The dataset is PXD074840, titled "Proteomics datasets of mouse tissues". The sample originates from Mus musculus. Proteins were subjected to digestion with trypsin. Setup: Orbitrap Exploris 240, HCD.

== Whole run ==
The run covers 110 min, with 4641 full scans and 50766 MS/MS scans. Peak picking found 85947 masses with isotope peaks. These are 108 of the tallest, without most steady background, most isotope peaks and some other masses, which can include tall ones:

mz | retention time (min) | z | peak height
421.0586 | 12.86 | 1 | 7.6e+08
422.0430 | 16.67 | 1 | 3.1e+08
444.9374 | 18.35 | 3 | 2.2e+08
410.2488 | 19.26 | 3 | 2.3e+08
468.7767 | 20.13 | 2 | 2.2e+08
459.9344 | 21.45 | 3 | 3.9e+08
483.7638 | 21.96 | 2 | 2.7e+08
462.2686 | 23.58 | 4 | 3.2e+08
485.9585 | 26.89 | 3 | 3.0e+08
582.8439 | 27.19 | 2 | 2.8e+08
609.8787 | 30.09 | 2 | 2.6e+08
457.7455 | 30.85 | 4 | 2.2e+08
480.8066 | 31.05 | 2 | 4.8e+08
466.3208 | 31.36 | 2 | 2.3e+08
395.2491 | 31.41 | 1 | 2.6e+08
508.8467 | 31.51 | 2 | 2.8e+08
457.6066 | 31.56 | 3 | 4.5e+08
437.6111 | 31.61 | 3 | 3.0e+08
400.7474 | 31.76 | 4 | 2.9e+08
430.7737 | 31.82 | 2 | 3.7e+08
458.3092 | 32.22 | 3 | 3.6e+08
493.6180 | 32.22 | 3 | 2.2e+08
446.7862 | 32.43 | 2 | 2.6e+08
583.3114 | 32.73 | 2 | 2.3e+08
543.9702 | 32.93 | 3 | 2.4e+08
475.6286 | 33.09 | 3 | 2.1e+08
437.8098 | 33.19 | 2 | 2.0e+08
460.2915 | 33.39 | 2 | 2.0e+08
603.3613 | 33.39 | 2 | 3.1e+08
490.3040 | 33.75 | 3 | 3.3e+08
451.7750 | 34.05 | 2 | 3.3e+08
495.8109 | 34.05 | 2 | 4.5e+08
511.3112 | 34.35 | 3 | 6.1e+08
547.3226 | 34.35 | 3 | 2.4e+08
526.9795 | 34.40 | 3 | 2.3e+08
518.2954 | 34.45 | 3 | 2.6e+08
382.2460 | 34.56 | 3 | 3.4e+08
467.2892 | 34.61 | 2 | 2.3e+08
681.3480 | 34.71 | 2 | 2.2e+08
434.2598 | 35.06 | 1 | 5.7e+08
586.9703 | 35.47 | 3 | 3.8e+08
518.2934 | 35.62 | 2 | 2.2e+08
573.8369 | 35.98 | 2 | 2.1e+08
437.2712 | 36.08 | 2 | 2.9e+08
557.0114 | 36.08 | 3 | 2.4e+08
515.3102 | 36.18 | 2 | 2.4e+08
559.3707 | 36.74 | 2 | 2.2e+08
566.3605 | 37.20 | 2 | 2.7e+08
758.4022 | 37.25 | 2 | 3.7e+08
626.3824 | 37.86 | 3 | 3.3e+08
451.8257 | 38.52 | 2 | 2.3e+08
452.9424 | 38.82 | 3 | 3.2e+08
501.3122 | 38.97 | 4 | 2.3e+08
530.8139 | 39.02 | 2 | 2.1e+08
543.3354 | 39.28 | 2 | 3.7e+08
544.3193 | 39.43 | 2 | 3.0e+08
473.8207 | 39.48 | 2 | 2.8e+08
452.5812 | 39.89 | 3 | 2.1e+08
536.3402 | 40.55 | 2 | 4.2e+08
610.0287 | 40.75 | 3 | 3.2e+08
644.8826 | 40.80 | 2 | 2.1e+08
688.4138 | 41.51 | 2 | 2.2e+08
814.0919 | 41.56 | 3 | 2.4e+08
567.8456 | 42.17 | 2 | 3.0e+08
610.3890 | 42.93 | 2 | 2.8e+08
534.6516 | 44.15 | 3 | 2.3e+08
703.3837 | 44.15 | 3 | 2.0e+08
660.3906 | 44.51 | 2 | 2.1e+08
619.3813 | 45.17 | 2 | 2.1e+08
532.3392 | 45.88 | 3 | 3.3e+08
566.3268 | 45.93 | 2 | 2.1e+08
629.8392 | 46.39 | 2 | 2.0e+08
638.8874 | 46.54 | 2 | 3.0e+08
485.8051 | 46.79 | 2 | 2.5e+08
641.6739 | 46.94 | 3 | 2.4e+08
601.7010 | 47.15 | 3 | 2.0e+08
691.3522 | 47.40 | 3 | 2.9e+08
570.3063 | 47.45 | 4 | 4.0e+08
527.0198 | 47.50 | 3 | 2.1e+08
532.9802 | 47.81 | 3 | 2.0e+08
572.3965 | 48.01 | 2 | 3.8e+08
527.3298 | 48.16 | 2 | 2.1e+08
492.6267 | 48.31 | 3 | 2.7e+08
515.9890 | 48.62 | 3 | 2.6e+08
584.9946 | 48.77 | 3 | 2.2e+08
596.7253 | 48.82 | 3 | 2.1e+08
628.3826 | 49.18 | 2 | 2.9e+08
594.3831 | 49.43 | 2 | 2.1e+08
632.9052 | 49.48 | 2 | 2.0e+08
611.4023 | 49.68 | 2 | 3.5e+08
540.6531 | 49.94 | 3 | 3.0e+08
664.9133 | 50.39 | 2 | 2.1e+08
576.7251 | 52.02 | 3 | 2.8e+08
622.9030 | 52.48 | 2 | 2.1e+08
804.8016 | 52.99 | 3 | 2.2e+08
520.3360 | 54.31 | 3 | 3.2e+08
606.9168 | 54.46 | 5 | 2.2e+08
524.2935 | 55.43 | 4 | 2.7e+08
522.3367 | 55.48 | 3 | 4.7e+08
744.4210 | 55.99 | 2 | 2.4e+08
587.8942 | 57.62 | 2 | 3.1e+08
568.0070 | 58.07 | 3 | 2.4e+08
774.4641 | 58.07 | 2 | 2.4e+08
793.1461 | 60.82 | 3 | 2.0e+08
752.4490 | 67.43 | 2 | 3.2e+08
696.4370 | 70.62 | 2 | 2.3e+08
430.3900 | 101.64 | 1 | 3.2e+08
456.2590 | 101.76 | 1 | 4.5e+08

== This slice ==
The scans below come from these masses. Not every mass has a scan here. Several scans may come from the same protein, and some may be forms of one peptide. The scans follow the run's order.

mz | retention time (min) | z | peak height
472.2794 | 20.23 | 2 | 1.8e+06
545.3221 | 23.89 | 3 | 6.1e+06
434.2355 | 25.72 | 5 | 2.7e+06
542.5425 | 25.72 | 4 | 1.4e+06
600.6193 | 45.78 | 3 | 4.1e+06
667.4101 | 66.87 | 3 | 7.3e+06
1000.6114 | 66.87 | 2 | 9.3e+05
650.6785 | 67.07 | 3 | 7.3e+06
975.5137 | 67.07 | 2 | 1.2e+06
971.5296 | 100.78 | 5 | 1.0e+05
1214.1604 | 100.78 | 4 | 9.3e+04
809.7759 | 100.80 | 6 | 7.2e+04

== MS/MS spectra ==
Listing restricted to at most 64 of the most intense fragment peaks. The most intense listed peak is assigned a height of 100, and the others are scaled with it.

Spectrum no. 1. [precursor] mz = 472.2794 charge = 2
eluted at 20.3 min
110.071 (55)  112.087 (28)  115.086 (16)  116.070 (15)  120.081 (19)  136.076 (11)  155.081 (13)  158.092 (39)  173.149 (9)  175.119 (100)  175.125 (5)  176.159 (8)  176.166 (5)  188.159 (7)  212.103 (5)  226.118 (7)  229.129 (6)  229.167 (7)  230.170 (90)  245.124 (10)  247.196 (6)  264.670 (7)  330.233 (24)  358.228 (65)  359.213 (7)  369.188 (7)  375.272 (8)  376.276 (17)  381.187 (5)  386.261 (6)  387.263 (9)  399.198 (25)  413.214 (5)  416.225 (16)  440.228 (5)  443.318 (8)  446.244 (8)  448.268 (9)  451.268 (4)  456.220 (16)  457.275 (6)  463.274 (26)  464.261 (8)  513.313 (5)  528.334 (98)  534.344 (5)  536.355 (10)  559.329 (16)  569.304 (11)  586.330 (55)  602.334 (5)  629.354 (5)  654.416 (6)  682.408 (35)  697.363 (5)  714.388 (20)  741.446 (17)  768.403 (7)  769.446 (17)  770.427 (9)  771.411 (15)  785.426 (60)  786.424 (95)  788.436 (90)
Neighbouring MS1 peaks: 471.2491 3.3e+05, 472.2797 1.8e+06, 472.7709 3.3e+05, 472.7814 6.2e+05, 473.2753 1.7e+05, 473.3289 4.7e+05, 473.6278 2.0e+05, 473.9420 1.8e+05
Fragment ions: {"112.087": "immonium R-NH3", "155.081": "int GP", "158.092": "y1-NH3+", "175.119": "y1+", "212.103": "int GPG", "230.170": "whole tag", "245.124": "y2-NH3+", "330.233": "a1+", "358.228": "b1+", "399.198": "y4-NH3+", "416.225": "y4+", "443.318": "a2+", "456.220": "y5-NH3+", "463.274": "precursor-H2O++", "528.334": "b3+", "569.304": "y6-NH3+", "586.330": "y6+", "654.416": "a5+", "682.408": "b5+", "741.446": "a6+", "769.446": "b6+"}
Matches:
* (tmt)-QLGPGSR [75%]
* none of these [25%]
From: Extracellular superoxide dismutase [Cu-Zn] (Sod3, O09164), if the peptide is right

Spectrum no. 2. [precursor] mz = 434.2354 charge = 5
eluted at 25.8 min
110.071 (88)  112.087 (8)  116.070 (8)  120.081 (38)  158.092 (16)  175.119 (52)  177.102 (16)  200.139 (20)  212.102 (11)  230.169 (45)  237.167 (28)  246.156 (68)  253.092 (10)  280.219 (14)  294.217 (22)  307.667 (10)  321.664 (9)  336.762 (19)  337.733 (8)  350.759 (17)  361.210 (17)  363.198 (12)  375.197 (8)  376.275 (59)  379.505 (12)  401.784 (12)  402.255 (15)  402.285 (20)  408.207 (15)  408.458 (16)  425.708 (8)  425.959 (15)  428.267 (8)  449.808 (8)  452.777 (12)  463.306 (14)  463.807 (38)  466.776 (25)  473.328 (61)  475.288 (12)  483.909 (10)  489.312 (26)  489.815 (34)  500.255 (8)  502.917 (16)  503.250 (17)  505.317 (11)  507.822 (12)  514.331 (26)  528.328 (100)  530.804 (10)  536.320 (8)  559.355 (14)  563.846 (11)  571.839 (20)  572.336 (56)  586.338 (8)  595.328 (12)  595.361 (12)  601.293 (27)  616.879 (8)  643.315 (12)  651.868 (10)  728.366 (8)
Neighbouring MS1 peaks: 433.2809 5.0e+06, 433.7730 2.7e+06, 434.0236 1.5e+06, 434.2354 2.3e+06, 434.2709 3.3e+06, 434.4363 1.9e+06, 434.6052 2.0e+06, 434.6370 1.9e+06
Fragment ions: {"110.071": "immonium H", "112.087": "immonium R-NH3", "158.092": "y1-NH3+", "175.119": "y1+", "230.169": "whole tag", "337.733": "b2++", "363.198": "y3+", "402.255": "b3++", "466.776": "b4++", "500.255": "y4+", "530.804": "b5++", "595.328": "b6++", "651.868": "b7++", "728.366": "y6+"}
Matches:
* (tmt)-SK(tmt)EEQELHDIHSTR [99%]
From: Neuronal membrane glycoprotein M6-a (Gpm6a, P35802)

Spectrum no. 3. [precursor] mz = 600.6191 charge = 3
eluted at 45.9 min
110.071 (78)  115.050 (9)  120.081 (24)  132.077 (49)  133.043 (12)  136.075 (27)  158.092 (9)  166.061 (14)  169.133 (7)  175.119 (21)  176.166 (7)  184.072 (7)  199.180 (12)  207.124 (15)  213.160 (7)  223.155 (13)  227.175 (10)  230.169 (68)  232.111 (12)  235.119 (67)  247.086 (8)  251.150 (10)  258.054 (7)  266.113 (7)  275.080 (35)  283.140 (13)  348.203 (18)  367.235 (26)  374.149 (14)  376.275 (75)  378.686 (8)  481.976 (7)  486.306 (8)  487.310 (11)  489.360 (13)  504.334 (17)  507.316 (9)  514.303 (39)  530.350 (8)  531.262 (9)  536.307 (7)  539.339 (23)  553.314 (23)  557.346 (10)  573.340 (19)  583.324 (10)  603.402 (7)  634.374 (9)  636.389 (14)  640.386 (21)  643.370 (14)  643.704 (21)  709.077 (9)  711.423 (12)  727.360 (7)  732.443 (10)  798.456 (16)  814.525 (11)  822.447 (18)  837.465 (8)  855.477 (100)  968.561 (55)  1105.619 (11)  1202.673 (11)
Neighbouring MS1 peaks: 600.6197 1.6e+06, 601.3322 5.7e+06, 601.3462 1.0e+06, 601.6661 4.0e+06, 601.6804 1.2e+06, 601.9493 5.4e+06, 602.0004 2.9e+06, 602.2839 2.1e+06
Fragment ions: -
Matches: no reliable match

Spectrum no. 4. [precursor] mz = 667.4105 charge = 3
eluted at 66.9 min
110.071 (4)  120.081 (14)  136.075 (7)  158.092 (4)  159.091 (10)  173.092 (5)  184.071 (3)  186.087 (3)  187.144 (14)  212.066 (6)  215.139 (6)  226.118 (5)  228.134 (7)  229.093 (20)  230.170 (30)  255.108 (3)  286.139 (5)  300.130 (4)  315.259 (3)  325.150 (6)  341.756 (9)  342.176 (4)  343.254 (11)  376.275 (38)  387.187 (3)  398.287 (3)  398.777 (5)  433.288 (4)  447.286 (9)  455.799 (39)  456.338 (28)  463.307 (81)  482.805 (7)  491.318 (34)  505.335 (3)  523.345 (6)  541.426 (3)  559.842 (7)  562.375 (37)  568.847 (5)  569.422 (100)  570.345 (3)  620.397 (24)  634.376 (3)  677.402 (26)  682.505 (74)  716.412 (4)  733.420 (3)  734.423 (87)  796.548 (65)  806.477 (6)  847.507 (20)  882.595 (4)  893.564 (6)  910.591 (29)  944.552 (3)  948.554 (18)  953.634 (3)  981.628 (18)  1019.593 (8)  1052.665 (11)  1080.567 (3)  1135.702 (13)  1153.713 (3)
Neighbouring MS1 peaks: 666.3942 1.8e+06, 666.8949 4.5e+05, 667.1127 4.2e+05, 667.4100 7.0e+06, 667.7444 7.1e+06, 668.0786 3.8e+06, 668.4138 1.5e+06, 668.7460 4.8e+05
Fragment ions: {"158.092": "int NA-CO", "173.092": "int AT", "186.087": "int NA", "187.144": "int TL-CO", "215.139": "int TL", "228.134": "int IN", "229.093": "int NN", "230.170": "whole tag", "286.139": "int LGD", "300.130": "int NNA", "315.259": "a1+", "342.176": "int INN", "343.254": "b1+", "376.275": "y1+", "387.187": "int TLGD", "456.338": "b2+", "463.307": "y2+", "541.426": "a3+", "562.375": "y3+", "569.422": "b3+", "677.402": "y4+", "682.505": "b4+", "734.423": "y5+", "796.548": "b5+", "847.507": "y6+", "882.595": "a6+", "893.564": "b6-NH3+", "910.591": "b6+", "948.554": "y7+", "953.634": "a7+", "981.628": "b7+", "1019.593": "y8+", "1052.665": "b8+", "1135.702": "b9-H2O+", "1153.713": "b9+"}
Matches:
* (tmt)-LLLINNAATLGDVSK(tmt) [99%]
From: Sepiapterin reductase (Spr, Q64105)

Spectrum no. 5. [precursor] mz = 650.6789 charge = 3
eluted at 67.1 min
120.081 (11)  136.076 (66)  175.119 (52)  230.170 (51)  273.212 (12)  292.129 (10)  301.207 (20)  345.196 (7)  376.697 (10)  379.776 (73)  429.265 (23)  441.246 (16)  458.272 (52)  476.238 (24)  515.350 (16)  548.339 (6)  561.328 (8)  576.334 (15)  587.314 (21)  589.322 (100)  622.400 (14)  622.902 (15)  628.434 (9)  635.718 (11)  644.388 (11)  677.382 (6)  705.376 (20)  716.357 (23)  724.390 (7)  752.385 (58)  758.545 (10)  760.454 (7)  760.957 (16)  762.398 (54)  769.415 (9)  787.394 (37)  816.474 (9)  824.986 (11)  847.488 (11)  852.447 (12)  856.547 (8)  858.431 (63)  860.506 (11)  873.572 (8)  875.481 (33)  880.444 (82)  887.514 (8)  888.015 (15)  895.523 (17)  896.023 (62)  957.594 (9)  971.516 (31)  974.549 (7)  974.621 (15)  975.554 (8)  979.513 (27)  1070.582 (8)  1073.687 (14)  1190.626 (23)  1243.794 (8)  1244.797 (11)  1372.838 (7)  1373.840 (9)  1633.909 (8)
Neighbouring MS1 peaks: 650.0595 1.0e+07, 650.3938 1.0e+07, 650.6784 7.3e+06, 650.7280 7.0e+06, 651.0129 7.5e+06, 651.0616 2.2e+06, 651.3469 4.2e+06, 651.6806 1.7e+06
Fragment ions: {"136.076": "immonium Y", "175.119": "y1+", "230.170": "whole tag", "292.129": "int YQ", "345.196": "b1+", "441.246": "y4-NH3+", "458.272": "y4+", "476.238": "b2+", "561.328": "a3+", "587.314": "y5+", "589.322": "b3+", "716.357": "y6+", "724.390": "a4+", "752.385": "b4+", "787.394": "y7+", "852.447": "a5+", "858.431": "y8+", "880.444": "b5+", "971.516": "y9+", "979.513": "b6+", "1070.582": "y10+"}
Matches:
* (tmt)-DMLYQVLAAEEPSVR [99%]
From: Sepiapterin reductase (Spr, Q64105)

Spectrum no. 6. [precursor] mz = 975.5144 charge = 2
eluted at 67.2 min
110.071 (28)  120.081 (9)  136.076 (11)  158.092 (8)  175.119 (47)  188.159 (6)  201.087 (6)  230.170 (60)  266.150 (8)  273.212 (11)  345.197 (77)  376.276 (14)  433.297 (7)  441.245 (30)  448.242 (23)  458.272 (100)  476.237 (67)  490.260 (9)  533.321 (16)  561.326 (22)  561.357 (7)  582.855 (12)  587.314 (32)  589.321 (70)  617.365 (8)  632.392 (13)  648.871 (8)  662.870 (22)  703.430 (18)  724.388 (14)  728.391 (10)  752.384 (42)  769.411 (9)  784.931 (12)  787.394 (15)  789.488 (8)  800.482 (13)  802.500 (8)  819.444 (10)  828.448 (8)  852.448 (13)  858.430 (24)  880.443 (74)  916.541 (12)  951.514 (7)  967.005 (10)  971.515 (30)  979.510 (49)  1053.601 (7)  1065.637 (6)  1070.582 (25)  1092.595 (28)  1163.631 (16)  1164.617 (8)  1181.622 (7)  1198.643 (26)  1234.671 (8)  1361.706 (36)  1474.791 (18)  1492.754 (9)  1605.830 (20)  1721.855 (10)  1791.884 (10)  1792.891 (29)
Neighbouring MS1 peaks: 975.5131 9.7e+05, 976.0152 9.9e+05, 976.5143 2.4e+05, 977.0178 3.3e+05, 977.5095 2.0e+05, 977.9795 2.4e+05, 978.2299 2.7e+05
Same neutral mass as scan 5, at another charge and at about the same time. The peaks in common include that scan's b6+, y1+, y4+, y5+, y7+, y8+, y9+ and y10+.
Fragment ions: {"136.076": "immonium Y", "158.092": "y1-NH3+", "175.119": "y1+", "201.087": "int AE", "230.170": "whole tag", "345.197": "b1+", "441.245": "y4-NH3+", "448.242": "a2+", "458.272": "y4+", "476.237": "b2+", "561.326": "a3+", "587.314": "y5+", "589.321": "b3+", "724.388": "a4+", "752.384": "b4+", "787.394": "y7+", "852.448": "a5+", "858.430": "y8+", "880.443": "b5+", "951.514": "a6+", "967.005": "precursor-NH3++", "971.515": "y9+", "979.510": "b6+", "1070.582": "y10+", "1092.595": "b7+", "1163.631": "b8+", "1181.622": "y11-NH3+", "1198.643": "y11+", "1234.671": "b9+", "1361.706": "y12+", "1474.791": "y13+", "1492.754": "b11+", "1605.830": "y14+"}
Matches:
* (tmt)-DMLYQVLAAEEPSVR [99%]
From: Sepiapterin reductase (Spr, Q64105)

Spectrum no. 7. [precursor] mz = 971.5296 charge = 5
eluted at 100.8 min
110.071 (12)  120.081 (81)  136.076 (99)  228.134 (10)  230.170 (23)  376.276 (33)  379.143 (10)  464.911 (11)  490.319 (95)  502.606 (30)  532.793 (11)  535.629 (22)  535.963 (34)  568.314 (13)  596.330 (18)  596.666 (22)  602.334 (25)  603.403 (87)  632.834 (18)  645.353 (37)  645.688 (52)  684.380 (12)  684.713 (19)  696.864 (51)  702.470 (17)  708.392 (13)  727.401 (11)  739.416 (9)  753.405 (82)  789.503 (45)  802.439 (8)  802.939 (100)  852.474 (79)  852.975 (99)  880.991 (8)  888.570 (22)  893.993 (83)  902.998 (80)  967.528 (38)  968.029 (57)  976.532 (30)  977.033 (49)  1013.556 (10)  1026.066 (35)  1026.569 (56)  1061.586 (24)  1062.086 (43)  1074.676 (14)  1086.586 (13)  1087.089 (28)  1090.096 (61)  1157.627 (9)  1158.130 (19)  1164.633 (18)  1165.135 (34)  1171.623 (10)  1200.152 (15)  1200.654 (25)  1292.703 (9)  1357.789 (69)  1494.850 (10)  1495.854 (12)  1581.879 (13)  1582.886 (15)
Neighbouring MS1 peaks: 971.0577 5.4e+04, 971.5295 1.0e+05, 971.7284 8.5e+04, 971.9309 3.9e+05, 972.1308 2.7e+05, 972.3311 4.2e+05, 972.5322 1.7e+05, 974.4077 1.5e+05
Fragment ions: {"110.071": "immonium H", "120.081": "immonium F", "136.076": "immonium Y", "228.134": "int LN", "230.170": "whole tag", "376.276": "y1+", "379.143": "int FC(cam)A", "490.319": "y2+", "532.793": "b5++", "568.314": "b6++", "603.403": "y3+", "632.834": "b7++", "696.864": "b8++", "702.470": "y4+", "739.416": "y12-NH3++", "753.405": "b9++", "789.503": "y5+", "802.939": "b10++", "852.474": "b11++", "852.975": "b11++ isotope", "888.570": "y6+", "893.993": "b12-H2O++", "902.998": "b12++", "967.528": "b13-H2O++", "968.029": "b13-H2O++ isotope", "976.532": "b13++", "977.033": "b13++ isotope", "1026.066": "b14++", "1026.569": "b14++ isotope", "1061.586": "b15++", "1062.086": "b15++ isotope", "1074.676": "y8+", "1086.586": "y18++", "1087.089": "y18++ isotope", "1090.096": "b16++", "1164.633": "y20++", "1165.135": "y20++ isotope", "1171.623": "b17++", "1200.152": "y21++", "1200.654": "y21++ isotope", "1357.789": "y11+", "1494.850": "y12+", "1495.854": "y12+ isotope", "1581.879": "y13+", "1582.886": "y13+ isotope"}
Matches:
* (tmt)-SEC(cam)TK(tmt)AEQLVVTFVAGYIAGVFC(cam)AIVSHPADSVVSVLNK(tmt) [99%]
From: Solute carrier family 25 member 3 (Slc25a3, Q8VEM8)

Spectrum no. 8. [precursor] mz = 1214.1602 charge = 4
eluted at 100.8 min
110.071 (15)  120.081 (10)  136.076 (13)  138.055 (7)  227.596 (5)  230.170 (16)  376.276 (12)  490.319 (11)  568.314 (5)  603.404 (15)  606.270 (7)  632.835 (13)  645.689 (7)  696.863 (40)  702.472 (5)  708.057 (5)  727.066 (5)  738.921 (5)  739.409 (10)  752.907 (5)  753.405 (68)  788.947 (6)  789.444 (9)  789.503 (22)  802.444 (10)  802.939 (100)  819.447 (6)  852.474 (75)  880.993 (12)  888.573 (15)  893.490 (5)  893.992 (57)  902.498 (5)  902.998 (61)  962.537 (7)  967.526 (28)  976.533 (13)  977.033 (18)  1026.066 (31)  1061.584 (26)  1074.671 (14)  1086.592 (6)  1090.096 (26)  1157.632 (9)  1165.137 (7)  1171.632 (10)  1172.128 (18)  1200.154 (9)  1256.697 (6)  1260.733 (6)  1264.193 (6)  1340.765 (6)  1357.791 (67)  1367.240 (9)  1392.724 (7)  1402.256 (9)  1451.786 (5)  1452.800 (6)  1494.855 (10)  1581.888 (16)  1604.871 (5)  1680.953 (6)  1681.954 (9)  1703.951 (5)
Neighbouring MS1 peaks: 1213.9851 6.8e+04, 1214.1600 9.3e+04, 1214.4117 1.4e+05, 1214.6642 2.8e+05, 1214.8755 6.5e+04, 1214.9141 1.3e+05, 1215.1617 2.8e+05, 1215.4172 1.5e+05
The same neutral mass as scan 7, at another charge and at about the same time. The peaks in common include scan 7's y5+, y6+, y8+, y11+, y12+, y13+, y18++ and y21++.
Fragment ions: {"110.071": "immonium H", "120.081": "immonium F", "136.076": "immonium Y", "230.170": "whole tag", "376.276": "y1+", "490.319": "y2+", "568.314": "b6++", "603.404": "y3+", "606.270": "b3+", "632.835": "b7++", "696.863": "b8++", "702.472": "y4+", "738.921": "y12-H2O++", "739.409": "y12-NH3++", "753.405": "b9++", "789.503": "y5+", "802.939": "b10++", "852.474": "b11++", "888.573": "y6+", "893.992": "b12-H2O++", "902.998": "b12++", "967.526": "b13-H2O++", "976.533": "b13++", "977.033": "b13++ isotope", "1026.066": "b14++", "1061.584": "b15++", "1074.671": "y8+", "1086.592": "y18++", "1090.096": "b16++", "1171.632": "b17++", "1172.128": "b17++ isotope", "1200.154": "y21++", "1256.697": "y22++", "1260.733": "y10+", "1340.765": "y11-NH3+", "1357.791": "y11+", "1392.724": "b8+", "1402.256": "y25++", "1451.786": "y26++", "1494.855": "y12+", "1581.888": "y13+", "1604.871": "b10+", "1680.953": "y14+", "1681.954": "y14+ isotope", "1703.951": "b11+"}
Matches:
* (tmt)-SEC(cam)TK(tmt)AEQLVVTFVAGYIAGVFC(cam)AIVSHPADSVVSVLNK(tmt) [99%]
From: Solute carrier family 25 member 3 (Slc25a3, Q8VEM8)

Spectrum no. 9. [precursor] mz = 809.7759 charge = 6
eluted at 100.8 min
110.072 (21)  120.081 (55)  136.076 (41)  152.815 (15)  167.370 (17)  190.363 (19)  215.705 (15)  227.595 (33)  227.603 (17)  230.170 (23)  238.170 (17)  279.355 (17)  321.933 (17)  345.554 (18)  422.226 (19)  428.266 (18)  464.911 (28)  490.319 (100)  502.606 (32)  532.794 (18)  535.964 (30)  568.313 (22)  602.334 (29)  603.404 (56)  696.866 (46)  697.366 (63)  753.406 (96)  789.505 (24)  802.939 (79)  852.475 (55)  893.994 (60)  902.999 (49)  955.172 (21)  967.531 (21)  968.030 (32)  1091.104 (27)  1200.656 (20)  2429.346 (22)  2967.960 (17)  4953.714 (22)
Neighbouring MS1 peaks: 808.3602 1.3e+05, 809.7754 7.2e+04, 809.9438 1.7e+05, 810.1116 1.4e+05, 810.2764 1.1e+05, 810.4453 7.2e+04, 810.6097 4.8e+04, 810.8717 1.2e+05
Same neutral mass as scan 8, in a different charge state and at about the same time. The peaks in common include that scan's b8++, b9++, b10++, b11++, b12++, y2+, y3+ and y5+.
Fragment ions: {"110.072": "immonium H", "120.081": "immonium F", "136.076": "immonium Y", "230.170": "whole tag", "490.319": "y2+", "532.794": "b5++", "568.313": "b6++", "603.404": "y3+", "696.866": "b8++", "697.366": "b8++ isotope", "753.406": "b9++", "789.505": "y5+", "802.939": "b10++", "852.475": "b11++", "893.994": "b12-H2O++", "902.999": "b12++", "967.531": "b13-H2O++", "968.030": "b13-H2O++ isotope"}
Matches:
* (tmt)-SEC(cam)TK(tmt)AEQLVVTFVAGYIAGVFC(cam)AIVSHPADSVVSVLNK(tmt) [90%]
From: Solute carrier family 25 member 3 (Slc25a3, Q8VEM8)

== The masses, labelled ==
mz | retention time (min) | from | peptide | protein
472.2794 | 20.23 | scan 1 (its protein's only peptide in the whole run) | (tmt)-QLGPGSR (uncertain) | Sod3, if the peptide is right (rests on one peptide)
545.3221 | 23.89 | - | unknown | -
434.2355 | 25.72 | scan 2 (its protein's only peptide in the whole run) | (tmt)-SK(tmt)EEQELHDIHSTR | Gpm6a (rests on one peptide)
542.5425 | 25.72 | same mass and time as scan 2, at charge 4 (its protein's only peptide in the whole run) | (tmt)-SK(tmt)EEQELHDIHSTR | Gpm6a (rests on one peptide)
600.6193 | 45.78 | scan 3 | unknown | -
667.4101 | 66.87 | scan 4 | (tmt)-LLLINNAATLGDVSK(tmt) | Spr
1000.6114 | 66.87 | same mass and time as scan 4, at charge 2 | (tmt)-LLLINNAATLGDVSK(tmt) | Spr
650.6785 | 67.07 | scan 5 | (tmt)-DMLYQVLAAEEPSVR | Spr
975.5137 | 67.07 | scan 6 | (tmt)-DMLYQVLAAEEPSVR | Spr
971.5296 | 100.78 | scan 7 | (tmt)-SEC(cam)TK(tmt)AEQLVVTFVAGYIAGVFC(cam)AIVSHPADSVVSVLNK(tmt) | Slc25a3
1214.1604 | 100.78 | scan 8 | (tmt)-SEC(cam)TK(tmt)AEQLVVTFVAGYIAGVFC(cam)AIVSHPADSVVSVLNK(tmt) | Slc25a3
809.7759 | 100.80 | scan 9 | (tmt)-SEC(cam)TK(tmt)AEQLVVTFVAGYIAGVFC(cam)AIVSHPADSVVSVLNK(tmt) | Slc25a3

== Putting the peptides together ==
- Scans 4, 5 and 6: 2 peptides of Sepiapterin reductase (Spr, Q64105). These scans cover residues 96-110 and 179-193 of its 261 residues.